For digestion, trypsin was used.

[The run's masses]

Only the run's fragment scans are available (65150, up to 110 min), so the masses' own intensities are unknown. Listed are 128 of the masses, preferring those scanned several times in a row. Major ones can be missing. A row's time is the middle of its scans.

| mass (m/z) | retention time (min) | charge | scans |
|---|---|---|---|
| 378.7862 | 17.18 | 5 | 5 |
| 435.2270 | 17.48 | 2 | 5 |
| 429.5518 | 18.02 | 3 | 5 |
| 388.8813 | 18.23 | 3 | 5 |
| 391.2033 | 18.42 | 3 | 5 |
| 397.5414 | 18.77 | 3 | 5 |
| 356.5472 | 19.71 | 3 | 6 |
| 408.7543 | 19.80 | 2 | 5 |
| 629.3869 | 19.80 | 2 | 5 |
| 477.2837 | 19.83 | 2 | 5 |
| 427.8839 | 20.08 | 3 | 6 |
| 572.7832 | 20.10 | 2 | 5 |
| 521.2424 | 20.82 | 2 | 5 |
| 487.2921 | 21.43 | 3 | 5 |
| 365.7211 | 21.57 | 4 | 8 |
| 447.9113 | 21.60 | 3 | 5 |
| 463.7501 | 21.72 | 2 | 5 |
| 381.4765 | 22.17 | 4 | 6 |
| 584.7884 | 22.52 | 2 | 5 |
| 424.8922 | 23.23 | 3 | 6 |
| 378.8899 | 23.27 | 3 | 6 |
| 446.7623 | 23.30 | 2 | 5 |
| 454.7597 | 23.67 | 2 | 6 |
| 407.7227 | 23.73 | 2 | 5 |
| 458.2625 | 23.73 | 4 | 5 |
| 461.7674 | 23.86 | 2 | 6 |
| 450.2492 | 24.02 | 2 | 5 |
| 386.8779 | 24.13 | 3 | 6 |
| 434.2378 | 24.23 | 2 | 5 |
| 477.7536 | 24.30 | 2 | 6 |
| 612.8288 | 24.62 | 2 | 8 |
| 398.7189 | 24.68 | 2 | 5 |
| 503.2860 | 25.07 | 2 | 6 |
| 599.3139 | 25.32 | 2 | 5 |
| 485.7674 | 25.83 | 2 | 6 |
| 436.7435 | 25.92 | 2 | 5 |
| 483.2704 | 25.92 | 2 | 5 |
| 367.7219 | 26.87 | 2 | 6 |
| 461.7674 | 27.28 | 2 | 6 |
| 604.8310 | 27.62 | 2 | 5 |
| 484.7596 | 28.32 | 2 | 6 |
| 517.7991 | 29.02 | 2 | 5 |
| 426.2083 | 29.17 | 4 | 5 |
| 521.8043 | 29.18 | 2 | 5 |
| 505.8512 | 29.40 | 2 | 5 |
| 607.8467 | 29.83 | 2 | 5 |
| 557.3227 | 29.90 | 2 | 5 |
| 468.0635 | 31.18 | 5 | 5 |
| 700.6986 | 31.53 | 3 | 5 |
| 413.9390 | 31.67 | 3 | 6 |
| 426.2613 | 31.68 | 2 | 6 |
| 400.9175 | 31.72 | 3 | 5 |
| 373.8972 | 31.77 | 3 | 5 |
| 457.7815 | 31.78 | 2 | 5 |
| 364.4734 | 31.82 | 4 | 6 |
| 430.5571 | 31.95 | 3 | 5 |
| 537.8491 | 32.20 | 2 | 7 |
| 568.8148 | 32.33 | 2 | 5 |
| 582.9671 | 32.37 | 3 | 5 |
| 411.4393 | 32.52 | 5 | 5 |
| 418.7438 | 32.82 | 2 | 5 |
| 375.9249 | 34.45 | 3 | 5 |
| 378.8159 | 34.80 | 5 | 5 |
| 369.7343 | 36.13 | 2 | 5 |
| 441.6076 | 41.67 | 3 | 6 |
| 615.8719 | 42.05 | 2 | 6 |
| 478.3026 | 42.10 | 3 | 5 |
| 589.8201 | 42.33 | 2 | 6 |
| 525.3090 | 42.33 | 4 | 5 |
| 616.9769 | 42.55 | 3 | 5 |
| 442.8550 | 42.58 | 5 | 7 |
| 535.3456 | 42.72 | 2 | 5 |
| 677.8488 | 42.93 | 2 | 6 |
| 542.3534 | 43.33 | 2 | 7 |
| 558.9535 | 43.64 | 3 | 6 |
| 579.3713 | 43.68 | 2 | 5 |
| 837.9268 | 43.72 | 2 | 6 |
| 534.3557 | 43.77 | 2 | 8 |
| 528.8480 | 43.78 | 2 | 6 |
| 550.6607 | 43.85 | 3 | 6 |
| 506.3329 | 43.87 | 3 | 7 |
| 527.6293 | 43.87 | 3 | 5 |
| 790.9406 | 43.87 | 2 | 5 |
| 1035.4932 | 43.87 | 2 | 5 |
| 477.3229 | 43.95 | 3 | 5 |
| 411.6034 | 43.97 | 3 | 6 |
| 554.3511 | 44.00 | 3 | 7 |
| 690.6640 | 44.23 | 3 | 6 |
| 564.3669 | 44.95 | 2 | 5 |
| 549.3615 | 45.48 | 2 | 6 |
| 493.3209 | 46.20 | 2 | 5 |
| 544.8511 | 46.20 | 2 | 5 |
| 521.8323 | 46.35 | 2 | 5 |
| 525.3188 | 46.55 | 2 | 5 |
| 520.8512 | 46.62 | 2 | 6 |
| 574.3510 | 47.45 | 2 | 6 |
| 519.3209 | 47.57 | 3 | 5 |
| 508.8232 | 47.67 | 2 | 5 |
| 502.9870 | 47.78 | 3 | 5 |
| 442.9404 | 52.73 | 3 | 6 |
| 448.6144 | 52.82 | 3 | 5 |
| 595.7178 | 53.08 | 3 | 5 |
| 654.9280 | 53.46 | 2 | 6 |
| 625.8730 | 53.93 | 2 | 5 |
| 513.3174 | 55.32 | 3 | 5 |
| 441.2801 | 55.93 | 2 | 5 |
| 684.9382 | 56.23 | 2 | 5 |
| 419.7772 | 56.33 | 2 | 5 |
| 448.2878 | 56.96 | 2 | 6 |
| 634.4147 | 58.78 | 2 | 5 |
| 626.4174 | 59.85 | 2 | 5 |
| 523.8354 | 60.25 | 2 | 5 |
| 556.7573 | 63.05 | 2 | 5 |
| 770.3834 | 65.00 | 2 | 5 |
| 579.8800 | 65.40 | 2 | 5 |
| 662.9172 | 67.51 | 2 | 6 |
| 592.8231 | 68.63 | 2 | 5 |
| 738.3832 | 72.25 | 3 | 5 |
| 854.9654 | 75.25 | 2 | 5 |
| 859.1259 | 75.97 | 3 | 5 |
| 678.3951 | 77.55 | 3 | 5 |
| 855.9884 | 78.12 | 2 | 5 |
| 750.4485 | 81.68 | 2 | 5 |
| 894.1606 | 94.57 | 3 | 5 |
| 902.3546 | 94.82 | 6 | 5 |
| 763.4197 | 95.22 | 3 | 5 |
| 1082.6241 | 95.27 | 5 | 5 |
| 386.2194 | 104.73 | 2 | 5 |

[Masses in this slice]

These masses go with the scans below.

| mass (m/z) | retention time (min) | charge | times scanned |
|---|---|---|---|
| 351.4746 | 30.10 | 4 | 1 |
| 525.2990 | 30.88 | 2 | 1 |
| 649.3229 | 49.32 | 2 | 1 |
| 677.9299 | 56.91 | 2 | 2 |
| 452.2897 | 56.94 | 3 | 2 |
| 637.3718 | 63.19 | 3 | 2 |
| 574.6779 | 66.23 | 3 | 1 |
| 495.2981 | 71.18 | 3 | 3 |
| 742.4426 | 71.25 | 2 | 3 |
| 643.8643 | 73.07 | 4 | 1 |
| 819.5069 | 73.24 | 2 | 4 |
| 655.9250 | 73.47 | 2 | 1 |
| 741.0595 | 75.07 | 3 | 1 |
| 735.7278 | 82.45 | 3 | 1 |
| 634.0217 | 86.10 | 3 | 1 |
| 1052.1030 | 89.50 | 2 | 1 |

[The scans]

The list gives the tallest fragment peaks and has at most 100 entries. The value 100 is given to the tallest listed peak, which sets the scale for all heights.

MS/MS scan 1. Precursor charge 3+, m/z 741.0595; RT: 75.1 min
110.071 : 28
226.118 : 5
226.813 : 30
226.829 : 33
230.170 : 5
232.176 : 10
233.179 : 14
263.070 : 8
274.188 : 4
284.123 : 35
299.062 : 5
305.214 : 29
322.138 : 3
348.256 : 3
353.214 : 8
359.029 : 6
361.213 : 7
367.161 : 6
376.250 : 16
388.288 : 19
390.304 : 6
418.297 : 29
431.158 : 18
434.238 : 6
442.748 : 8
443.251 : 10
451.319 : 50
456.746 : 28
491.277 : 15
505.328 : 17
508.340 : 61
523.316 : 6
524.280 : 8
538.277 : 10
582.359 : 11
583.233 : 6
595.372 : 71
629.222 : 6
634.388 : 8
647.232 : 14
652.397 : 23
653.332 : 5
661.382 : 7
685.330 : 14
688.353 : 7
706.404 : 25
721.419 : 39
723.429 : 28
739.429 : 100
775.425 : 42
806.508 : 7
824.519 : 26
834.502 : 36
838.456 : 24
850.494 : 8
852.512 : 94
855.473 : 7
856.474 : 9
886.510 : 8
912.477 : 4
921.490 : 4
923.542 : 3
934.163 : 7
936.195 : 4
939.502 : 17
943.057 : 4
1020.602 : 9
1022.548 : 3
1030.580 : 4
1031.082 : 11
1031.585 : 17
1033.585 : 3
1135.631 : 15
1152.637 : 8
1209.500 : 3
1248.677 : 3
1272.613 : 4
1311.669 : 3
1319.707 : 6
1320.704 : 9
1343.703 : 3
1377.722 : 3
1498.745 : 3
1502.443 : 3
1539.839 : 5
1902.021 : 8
Ranked matches: {"[+304.2071]-LSFSLPADM[+15.9949]TDQSGK[+304.2071]": 0.99}
Marked peaks: 739.429 (b4), 852.512 (b5), 595.372 (y3), 508.340 (y2), 451.319 (y1), 721.419 (b4-H2O), 834.502 (b5-H2O), 284.123 (internal PAD), 418.297 (b1), 305.214 (cleaved tag), 723.429 (y4), 824.519 (a5), 706.404 (y4-NH3), 838.456 (y5), 652.397 (b3), 431.158 (internal PADM[+15.9949]), 939.502 (y6), 505.328 (b2), 1135.631 (b8), 685.330 (y10++), 647.232 (internal PADM[+15.9949]TD), 1020.602 (b7), 1320.704 (b10-CH4SO M+1), 353.214 (y4-H2O++), 263.070 (internal DM[+15.9949]), 634.388 (b3-H2O), 390.304 (a1), 1319.707 (b10-CH4SO), 653.332 (y10-CH4SO++), 921.490 (y6-H2O), 1272.613 (y9), 1022.548 (y7-CH4SO), 322.138 (internal SFS), 1498.745 (b11)

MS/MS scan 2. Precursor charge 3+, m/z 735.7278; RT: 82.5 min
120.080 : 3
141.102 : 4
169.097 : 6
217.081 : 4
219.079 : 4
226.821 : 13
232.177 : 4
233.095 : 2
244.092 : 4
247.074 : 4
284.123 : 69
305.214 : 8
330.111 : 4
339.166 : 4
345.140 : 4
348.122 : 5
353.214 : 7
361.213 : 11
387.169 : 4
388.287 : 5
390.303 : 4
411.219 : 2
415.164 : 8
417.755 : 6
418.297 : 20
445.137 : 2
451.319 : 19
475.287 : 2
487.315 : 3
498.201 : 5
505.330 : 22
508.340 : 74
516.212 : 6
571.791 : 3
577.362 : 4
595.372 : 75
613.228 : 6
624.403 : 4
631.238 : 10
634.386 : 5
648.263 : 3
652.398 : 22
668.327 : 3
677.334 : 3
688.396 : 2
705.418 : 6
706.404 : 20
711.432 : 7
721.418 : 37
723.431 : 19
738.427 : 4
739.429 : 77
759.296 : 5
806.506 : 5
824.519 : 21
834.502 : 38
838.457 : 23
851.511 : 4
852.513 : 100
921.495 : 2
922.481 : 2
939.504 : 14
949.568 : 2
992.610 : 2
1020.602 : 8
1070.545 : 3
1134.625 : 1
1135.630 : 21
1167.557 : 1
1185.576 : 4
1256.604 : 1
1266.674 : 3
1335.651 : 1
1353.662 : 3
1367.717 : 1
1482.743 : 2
Relative to scan 1, the neutral mass is about 16.00 Da lighter. Shared peaks include scan 1's b7, b8, y1, y2, y3, y4, y5 and y6. Shifted by that mass, divided by the ion's charge: scan 1's b11 to 1482.743, y9 to 1256.604, y10++ to 677.334.
Ranked matches: {"[+304.2071]-LSFSLPADMTDQSGK[+304.2071]": 0.99}
Marked peaks: 852.513 (b5), 739.429 (b4), 595.372 (y3), 508.340 (y2), 284.123 (internal PAD), 834.502 (b5-H2O), 721.418 (b4-H2O), 838.457 (y5), 505.330 (b2), 652.398 (b3), 824.519 (a5), 1135.630 (b8), 706.404 (y4-NH3), 418.297 (b1), 451.319 (y1), 723.431 (y4), 939.504 (y6), 631.238 (internal PADMTD), 1020.602 (b7), 415.164 (internal PADM), 305.214 (cleaved tag), 353.214 (y4-H2O++), 711.432 (a4), 169.097 (internal PA), 705.418 (y4-H2O), 516.212 (internal PADMT), 634.386 (b3-H2O), 348.122 (internal DMT), 624.403 (a3), 244.092 (internal DQ), 247.074 (internal DM), 390.303 (a1), 330.111 (internal DMT-H2O), 577.362 (y3-H2O), 1185.576 (y8), 345.140 (internal TDQ), 217.081 (internal TD), 141.102 (internal PA-CO), 219.079 (internal DM-CO), 677.334 (y10++), 1266.674 (b9), 1353.662 (y10), 668.327 (y10-H2O++), 120.080 (F immonium), 1070.545 (y7), 487.315 (b2-H2O), 921.495 (y6-H2O), 233.095 (internal MT), 922.481 (y6-NH3), 1482.743 (b11), 949.568 (b6), 411.219 (y5-NH3++), 992.610 (a7), 1167.557 (y8-H2O), 1256.604 (y9), 1367.717 (b10), 1335.651 (y10-H2O)

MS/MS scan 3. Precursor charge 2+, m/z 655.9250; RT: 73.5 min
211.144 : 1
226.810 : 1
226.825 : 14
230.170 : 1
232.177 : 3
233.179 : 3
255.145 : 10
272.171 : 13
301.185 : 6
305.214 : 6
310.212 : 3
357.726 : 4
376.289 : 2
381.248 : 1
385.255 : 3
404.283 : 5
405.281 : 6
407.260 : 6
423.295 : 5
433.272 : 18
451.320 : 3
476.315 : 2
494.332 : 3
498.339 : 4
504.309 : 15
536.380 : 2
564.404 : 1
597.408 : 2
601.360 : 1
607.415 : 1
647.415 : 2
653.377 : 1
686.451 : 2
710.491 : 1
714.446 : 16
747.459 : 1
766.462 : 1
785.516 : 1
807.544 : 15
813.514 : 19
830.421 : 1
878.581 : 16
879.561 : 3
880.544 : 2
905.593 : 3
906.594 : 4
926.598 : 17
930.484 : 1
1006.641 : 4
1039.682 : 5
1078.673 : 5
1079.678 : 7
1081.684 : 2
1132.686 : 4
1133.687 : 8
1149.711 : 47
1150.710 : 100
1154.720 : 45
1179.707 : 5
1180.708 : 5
Ranked matches: {"[+304.2071]-QAPLVLIPR": 0.99}
Marked peaks: 813.514 (b5), 433.272 (b1), 926.598 (b6), 714.446 (b4), 878.581 (y8), 504.309 (b2), 807.544 (y7), 272.171 (y2), 255.145 (y2-NH3), 405.281 (a1), 305.214 (cleaved tag), 423.295 (internal PLVL), 1039.682 (b7), 498.339 (y4), 385.255 (y3), 310.212 (internal PLV), 476.315 (a2), 536.380 (internal PLVLI), 597.408 (y5), 647.415 (prec-NH3++), 686.451 (a4), 381.248 (internal APLV), 785.516 (a5), 601.360 (b3), 710.491 (y6)

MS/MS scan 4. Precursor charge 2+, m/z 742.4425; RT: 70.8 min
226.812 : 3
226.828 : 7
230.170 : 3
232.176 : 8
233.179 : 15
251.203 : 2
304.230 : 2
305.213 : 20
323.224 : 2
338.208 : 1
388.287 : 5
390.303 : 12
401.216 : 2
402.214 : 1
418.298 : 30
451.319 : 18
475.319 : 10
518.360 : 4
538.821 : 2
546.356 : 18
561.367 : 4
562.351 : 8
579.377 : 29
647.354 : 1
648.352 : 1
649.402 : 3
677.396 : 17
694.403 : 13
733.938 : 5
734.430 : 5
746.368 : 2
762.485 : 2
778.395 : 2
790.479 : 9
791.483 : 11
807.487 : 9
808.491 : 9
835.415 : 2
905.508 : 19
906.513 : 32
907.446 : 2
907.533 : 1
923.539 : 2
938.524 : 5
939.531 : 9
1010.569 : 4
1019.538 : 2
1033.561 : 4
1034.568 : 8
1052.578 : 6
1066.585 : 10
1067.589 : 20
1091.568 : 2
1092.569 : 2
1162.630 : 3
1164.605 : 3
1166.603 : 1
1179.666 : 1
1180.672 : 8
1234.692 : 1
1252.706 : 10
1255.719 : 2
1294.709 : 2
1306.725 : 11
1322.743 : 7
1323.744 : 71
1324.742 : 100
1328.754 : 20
Ranked matches: {"[+304.2071]-LGAMLDQK[+304.2071]": 0.99}
Marked peaks: 418.298 (b1), 579.377 (y2), 305.213 (cleaved tag), 905.508 (b6), 451.319 (y1), 546.356 (b3), 677.396 (b4), 694.403 (y3), 390.303 (a1), 475.319 (b2), 1066.585 (y7), 790.479 (b5), 808.491 (y4 M+1), 807.487 (y4), 562.351 (y2-NH3), 938.524 (y5), 1033.561 (b7), 518.360 (a3), 561.367 (y2-H2O), 649.402 (a4), 762.485 (a5)

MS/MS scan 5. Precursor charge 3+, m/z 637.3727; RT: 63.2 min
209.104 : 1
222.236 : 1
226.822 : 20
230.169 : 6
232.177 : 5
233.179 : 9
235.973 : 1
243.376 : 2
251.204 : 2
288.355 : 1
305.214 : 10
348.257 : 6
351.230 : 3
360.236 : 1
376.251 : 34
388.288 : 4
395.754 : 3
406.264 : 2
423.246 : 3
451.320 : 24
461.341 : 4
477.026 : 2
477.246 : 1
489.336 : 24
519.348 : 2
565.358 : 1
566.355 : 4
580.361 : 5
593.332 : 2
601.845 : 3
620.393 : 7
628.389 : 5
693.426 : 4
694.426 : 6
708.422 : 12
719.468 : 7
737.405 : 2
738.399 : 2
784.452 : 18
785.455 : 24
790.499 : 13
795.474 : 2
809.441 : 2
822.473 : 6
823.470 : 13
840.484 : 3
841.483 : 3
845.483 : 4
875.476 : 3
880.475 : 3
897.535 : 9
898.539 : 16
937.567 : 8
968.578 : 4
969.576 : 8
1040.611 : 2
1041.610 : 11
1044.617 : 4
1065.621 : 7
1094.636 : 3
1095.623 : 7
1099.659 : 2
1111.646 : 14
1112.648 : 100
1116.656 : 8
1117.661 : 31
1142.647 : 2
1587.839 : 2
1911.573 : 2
Ranked matches: {"[+304.2071]-TITVAFQHAADK[+304.2071]": 0.99}
Marked peaks: 451.320 (y1), 790.499 (b5), 708.422 (y4), 305.214 (cleaved tag), 937.567 (b6), 719.468 (b4), 620.393 (b3), 1065.621 (b7), 566.355 (y2), 845.483 (y5), 601.845 (b8++), 423.246 (y5++), 406.264 (b1), 519.348 (b2), 593.332 (b8-NH3++)

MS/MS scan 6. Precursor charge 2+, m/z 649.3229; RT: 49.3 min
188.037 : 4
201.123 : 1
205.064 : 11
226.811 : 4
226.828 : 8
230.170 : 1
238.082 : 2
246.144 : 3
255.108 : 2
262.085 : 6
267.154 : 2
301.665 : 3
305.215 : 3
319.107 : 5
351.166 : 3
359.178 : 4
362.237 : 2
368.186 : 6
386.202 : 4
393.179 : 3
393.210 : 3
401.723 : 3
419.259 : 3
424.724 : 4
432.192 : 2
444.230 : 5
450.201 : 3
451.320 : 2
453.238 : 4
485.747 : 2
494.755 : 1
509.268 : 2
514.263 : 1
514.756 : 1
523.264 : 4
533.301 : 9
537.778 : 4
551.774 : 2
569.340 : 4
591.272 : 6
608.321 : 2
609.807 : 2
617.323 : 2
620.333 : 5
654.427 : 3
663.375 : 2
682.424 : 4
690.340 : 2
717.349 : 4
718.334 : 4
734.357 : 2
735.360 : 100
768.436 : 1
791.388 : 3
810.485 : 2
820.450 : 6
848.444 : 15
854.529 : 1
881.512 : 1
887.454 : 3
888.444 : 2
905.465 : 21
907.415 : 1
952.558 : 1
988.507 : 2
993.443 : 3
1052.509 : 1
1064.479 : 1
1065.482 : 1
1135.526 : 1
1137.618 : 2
Ranked matches: {"[+304.2071]-GGNSDIGM[+15.9949]GGI": 0.99}
Marked peaks: 735.360 (b5), 905.465 (b7), 848.444 (b6), 205.064 (internal GM[+15.9949]), 533.301 (b3), 820.450 (a6), 262.085 (internal GM[+15.9949]G), 620.333 (b4), 319.107 (internal GM[+15.9949]GG), 718.334 (b5-NH3), 386.202 (y5-CH4SO), 717.349 (b5-H2O), 419.259 (b2), 393.179 (y4), 246.144 (y3), 305.215 (cleaved tag), 450.201 (y5), 887.454 (b7-H2O), 362.237 (b1), 888.444 (b7-NH3), 617.323 (prec-CH4SO++), 988.507 (b8-CH4SO), 1052.509 (b8)

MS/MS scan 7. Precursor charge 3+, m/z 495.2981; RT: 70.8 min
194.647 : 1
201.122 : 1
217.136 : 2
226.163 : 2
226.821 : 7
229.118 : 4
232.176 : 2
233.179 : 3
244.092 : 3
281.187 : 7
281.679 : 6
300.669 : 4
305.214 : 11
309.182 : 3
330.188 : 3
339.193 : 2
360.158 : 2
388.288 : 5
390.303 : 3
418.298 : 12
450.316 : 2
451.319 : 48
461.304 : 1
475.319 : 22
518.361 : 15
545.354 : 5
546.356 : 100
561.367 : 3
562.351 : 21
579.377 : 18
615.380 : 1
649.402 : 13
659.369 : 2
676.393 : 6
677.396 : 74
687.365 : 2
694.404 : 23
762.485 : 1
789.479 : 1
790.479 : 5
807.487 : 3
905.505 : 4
Same neutral mass as scan 4, in a different charge state and at about the same time. Shared peaks include that scan's b3, b4, b5, b6, y1, y2, y3 and y4.
Ranked matches: {"[+304.2071]-LGAMLDQK[+304.2071]": 0.99}
Marked peaks: 546.356 (b3), 677.396 (b4), 451.319 (y1), 694.404 (y3), 475.319 (b2), 562.351 (y2-NH3), 579.377 (y2), 518.361 (a3), 649.402 (a4), 418.298 (b1), 305.214 (cleaved tag), 281.679 (y2-NH3++), 676.393 (y3-H2O), 790.479 (b5), 229.118 (internal LD), 905.505 (b6), 390.303 (a1), 807.487 (y4), 561.367 (y2-H2O), 244.092 (internal DQ), 360.158 (internal MLD), 339.193 (y3-NH3++), 226.163 (y1++), 201.122 (internal LD-CO), 762.485 (a5), 789.479 (y4-H2O)

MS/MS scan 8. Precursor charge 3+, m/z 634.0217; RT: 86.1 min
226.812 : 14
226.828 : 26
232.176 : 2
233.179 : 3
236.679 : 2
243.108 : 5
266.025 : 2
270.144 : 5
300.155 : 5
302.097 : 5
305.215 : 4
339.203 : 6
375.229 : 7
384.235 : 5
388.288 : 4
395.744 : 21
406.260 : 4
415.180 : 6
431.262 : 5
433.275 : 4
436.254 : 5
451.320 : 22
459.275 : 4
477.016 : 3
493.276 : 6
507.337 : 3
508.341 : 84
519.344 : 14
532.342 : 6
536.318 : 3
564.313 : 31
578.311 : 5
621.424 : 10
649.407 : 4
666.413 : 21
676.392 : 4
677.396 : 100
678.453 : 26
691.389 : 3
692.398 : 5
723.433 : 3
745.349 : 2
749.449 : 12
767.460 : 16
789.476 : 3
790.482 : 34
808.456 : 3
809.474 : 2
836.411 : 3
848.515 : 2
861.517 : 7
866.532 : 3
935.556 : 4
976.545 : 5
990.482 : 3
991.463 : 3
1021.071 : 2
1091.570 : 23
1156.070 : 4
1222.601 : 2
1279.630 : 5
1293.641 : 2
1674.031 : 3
Ranked matches: {"[+304.2071]-MGALLADDMGLGK[+304.2071]": 0.99}
Marked peaks: 677.396 (b4), 508.341 (y2), 790.482 (b5), 564.313 (b3), 1091.570 (b8), 451.320 (y1), 621.424 (y3), 861.517 (b6), 415.180 (internal LADD), 493.276 (b2), 1279.630 (b10), 976.545 (b7), 300.155 (internal LAD), 302.097 (internal ADD), 436.254 (b1), 305.215 (cleaved tag), 536.318 (a3), 1222.601 (b9)

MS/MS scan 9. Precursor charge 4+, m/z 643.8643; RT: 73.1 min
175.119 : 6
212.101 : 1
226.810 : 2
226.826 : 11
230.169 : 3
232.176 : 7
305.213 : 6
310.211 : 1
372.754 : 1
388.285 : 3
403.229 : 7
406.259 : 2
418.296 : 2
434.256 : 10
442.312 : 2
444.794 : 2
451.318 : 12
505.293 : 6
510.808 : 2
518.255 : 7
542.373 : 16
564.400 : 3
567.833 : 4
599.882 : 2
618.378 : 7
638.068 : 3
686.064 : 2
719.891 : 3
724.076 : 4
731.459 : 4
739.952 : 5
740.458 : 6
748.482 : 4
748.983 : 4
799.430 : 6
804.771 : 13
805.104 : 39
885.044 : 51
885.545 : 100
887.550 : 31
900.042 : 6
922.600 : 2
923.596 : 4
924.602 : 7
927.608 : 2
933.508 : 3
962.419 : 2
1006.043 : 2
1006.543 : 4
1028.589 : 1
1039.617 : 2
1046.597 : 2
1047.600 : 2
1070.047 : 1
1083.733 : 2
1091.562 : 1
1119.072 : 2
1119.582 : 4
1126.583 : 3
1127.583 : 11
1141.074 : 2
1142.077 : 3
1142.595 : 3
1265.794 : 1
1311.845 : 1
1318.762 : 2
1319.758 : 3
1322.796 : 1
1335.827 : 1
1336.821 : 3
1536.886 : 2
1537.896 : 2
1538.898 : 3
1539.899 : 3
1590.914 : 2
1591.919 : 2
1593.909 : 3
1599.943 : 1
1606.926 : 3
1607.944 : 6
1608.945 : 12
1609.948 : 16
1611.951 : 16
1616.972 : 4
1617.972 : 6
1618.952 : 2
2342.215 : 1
Ranked matches: {"[+304.2071]-ILGRFENPYLK[+304.2071]DDVER": 0.90}
Marked peaks: 518.255 (y4), 403.229 (y3), 305.213 (cleaved tag), 175.119 (y1), 724.076 (b13+++), 567.833 (b7++), 719.891 (y9++), 418.296 (b1), 510.808 (b6++), 372.754 (b4++)
Further peaks fit a co-eluting peptide: [+304.2071]-EALLDSLK[+304.2071]K[+304.2071], 3+, precursor 643.74. Ions: 451.318 (y1), 505.293 (b2), 618.378 (b3), 731.459 (b4), 1046.597 (b7), 1083.733 (y4), 1311.845 (y6)

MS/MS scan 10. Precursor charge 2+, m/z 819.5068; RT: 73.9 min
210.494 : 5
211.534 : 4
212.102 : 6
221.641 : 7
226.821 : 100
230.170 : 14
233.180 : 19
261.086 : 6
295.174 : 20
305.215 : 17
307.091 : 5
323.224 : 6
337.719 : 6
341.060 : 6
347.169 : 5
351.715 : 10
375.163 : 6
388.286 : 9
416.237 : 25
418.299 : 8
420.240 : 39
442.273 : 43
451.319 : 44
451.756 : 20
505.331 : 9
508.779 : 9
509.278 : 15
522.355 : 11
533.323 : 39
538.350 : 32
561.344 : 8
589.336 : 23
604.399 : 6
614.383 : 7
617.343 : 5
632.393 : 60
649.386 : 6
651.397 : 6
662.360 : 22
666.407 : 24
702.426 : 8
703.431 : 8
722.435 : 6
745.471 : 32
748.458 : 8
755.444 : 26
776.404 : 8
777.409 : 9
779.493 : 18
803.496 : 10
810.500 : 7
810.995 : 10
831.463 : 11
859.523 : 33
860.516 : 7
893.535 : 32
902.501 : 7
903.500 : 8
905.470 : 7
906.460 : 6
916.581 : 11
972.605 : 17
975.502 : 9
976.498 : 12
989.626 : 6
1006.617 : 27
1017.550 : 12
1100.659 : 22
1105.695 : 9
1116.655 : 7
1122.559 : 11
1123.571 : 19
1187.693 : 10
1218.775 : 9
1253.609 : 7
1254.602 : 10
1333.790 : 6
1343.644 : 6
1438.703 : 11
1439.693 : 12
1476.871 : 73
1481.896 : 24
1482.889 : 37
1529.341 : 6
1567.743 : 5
Ranked matches: {"[+304.2071]-DLVLNLQSK[+304.2071]": 0.99}
Marked peaks: 632.393 (b3), 451.319 (y1), 420.240 (b1), 533.323 (b2), 859.523 (b5), 745.471 (b4), 538.350 (y2), 893.535 (y5), 1006.617 (y6), 666.407 (y3), 1100.659 (b7), 779.493 (y4), 305.215 (cleaved tag), 972.605 (b6), 810.995 (prec-NH3++), 1187.693 (b8), 1218.775 (y8), 1105.695 (y7), 505.331 (a2), 810.500 (prec-H2O++), 614.383 (b3-H2O), 604.399 (a3), 649.386 (y3-NH3)
Further peaks fit a co-eluting peptide: [+304.2071]-HFLEANPSMFAQNPNYLR, 3+, precursor 818.42. Ions: 662.360 (y5), 702.426 (b3), 776.404 (y6), 831.463 (b4), 902.501 (b5), 975.502 (y8), 1122.559 (y9), 1253.609 (y10)

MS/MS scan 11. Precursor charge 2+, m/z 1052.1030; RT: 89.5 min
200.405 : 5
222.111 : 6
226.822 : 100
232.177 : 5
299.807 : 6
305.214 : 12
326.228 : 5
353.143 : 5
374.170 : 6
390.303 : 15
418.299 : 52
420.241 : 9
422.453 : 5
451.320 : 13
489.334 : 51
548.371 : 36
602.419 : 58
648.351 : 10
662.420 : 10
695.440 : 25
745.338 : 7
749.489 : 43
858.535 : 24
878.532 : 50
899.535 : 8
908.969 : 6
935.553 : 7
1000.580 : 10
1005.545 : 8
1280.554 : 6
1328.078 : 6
Ranked matches: no confident match

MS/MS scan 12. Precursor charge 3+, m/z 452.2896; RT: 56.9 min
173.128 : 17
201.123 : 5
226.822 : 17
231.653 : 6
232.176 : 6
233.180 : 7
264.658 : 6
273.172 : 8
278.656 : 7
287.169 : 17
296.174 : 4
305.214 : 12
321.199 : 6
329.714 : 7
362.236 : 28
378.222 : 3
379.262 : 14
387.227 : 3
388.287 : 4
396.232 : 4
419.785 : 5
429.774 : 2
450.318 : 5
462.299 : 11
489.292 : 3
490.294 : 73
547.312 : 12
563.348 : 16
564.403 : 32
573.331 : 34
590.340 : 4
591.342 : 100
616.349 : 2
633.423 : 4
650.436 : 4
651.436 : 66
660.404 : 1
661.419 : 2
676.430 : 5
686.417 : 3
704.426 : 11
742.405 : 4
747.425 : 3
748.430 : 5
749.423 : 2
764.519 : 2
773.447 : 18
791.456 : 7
Ranked matches: {"[+304.2071]-GQTLSLK[+304.2071]": 0.99}
Marked peaks: 591.342 (b3), 490.294 (b2), 651.436 (y3), 573.331 (b3-H2O), 564.403 (y2), 362.236 (b1), 773.447 (b5-H2O), 173.128 (internal LS-CO), 563.348 (a3), 305.214 (cleaved tag), 462.299 (a2), 704.426 (b4), 791.456 (b5), 676.430 (a4), 201.123 (internal LS), 633.423 (y3-H2O), 686.417 (b4-H2O), 764.519 (y4)

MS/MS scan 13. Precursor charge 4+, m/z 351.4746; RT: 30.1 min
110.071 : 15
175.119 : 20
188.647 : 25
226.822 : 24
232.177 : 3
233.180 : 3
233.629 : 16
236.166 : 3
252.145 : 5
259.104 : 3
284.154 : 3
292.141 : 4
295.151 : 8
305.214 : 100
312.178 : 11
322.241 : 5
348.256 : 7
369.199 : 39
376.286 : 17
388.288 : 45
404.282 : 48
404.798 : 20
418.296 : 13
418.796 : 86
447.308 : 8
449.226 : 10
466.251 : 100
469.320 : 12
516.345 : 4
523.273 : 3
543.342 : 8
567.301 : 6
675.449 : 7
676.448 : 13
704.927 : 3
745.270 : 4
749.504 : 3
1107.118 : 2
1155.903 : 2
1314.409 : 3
Ranked matches: {"[+304.2071]-VK[+304.2071]TPGHR": 0.99}
Marked peaks: 305.214 (cleaved tag), 466.251 (y4), 418.796 (b2++), 404.282 (b1), 369.199 (y3), 175.119 (y1), 376.286 (a1), 233.629 (y4++), 110.071 (H immonium), 469.320 (b3++), 312.178 (y2), 449.226 (y4-NH3), 295.151 (y2-NH3), 567.301 (y5), 292.141 (internal PGH), 284.154 (y5++)

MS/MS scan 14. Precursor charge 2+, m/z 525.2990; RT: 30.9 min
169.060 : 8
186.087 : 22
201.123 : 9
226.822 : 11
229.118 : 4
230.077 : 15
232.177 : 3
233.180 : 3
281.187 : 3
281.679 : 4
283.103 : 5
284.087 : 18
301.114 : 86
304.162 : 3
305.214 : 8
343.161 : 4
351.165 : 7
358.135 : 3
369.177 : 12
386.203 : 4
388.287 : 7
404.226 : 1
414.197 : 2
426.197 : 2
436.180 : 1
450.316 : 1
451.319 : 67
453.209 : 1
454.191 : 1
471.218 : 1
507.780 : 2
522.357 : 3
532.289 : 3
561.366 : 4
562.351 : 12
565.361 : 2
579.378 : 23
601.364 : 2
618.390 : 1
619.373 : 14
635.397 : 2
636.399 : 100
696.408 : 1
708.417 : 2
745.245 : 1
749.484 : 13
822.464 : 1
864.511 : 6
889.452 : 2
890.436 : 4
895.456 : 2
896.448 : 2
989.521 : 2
Ranked matches: {"ANDLGQK[+304.2071]": 0.99}
Marked peaks: 636.399 (y3), 301.114 (b3), 451.319 (y1), 579.378 (y2), 186.087 (b2), 284.087 (b3-NH3), 230.077 (internal ND), 619.373 (y3-NH3), 749.484 (y4), 562.351 (y2-NH3), 201.123 (internal DL-CO), 305.214 (cleaved tag), 169.060 (b2-NH3), 864.511 (y5), 283.103 (b3-H2O), 561.366 (y2-H2O), 343.161 (internal NDL), 229.118 (internal DL), 386.203 (a4), 414.197 (b4), 471.218 (b5), 618.390 (y3-H2O), 454.191 (b5-NH3), 453.209 (b5-H2O)

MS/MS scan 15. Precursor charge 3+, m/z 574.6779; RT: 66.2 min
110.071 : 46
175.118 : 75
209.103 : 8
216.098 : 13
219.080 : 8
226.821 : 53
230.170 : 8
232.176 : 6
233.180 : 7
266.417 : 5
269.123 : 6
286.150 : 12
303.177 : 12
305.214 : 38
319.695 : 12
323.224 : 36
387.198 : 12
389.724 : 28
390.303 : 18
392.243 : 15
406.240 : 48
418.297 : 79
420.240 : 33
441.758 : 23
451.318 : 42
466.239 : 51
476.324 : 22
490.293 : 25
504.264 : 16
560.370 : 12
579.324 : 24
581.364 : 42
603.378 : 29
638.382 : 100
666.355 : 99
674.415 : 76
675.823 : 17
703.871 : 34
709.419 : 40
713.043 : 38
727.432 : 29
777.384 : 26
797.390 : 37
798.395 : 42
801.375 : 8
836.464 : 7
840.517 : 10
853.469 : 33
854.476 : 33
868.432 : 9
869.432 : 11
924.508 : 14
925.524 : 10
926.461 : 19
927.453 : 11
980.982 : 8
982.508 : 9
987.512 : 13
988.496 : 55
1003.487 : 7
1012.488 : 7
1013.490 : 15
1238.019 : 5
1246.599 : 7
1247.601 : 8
Ranked matches: {"[+304.2071]-GQLAHAIFEK[+304.2071]": 0.75, "[+304.2071]-GQLAHALFEK[+304.2071]": 0.20}
Marked peaks, assuming the first: 674.415 (b4), 406.240 (b5++), 110.071 (H immonium), 451.318 (y1), 709.419 (y3-H2O), 305.214 (cleaved tag), 603.378 (b3), 727.432 (y3), 490.293 (b2), 441.758 (b6++), 840.517 (y4)
Further peaks fit a co-eluting peptide: [+304.2071]-LYGASGAMSIYQR, 3+, precursor 574.30. Ions: 175.118 (y1), 303.177 (y2), 466.239 (y3), 579.324 (y4), 581.364 (b2), 638.382 (b3), 666.355 (y5), 853.469 (b6), 868.432 (y7), 924.508 (b7), 1012.488 (y9)

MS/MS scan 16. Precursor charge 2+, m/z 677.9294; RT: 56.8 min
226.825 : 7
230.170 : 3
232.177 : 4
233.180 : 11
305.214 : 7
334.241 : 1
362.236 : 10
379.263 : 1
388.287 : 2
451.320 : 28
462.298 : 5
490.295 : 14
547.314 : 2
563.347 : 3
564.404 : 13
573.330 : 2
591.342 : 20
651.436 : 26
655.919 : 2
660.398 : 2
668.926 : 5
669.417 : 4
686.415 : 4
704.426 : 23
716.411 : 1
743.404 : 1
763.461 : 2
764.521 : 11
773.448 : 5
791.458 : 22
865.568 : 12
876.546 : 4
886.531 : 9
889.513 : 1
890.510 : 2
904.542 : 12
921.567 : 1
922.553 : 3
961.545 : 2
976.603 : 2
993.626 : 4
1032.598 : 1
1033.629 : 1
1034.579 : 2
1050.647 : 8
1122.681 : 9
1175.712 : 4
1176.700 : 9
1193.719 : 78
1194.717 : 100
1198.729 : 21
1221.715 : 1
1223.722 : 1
Same neutral mass as scan 12, at another charge and at about the same time. Recurring here: that scan's b1, b2, b3, b4, b5, y2, y3 and y4.
Ranked matches: {"[+304.2071]-GQTLSLK[+304.2071]": 0.99}
Marked peaks: 451.320 (y1), 651.436 (y3), 704.426 (b4), 791.458 (b5), 591.342 (b3), 490.295 (b2), 564.404 (y2), 904.542 (b6), 865.568 (y5), 764.521 (y4), 362.236 (b1), 886.531 (b6-H2O), 305.214 (cleaved tag), 773.448 (b5-H2O), 668.926 (prec-H2O++), 462.298 (a2), 669.417 (prec-NH3++), 686.415 (b4-H2O), 876.546 (a6), 993.626 (y6), 563.347 (a3), 763.461 (a5), 573.330 (b3-H2O), 976.603 (y6-NH3), 334.241 (a1)

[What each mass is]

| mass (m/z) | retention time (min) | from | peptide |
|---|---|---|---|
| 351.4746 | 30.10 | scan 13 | [+304.2071]-VK[+304.2071]TPGHR |
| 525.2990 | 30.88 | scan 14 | ANDLGQK[+304.2071] |
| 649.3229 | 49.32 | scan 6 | [+304.2071]-GGNSDIGM[+15.9949]GGI |
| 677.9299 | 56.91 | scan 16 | [+304.2071]-GQTLSLK[+304.2071] |
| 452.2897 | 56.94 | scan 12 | [+304.2071]-GQTLSLK[+304.2071] |
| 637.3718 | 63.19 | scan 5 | [+304.2071]-TITVAFQHAADK[+304.2071] |
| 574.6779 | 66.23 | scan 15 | [+304.2071]-GQLAHAIFEK[+304.2071] (I or L uncertain) |
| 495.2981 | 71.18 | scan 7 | [+304.2071]-LGAMLDQK[+304.2071] |
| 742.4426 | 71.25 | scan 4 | [+304.2071]-LGAMLDQK[+304.2071] |
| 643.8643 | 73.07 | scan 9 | [+304.2071]-ILGRFENPYLK[+304.2071]DDVER |
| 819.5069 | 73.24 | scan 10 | [+304.2071]-DLVLNLQSK[+304.2071] |
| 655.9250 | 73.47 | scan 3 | [+304.2071]-QAPLVLIPR |
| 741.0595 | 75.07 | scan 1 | [+304.2071]-LSFSLPADM[+15.9949]TDQSGK[+304.2071] |
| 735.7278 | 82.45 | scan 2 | [+304.2071]-LSFSLPADMTDQSGK[+304.2071] |
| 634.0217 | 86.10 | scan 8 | [+304.2071]-MGALLADDMGLGK[+304.2071] |
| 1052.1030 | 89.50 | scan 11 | unknown |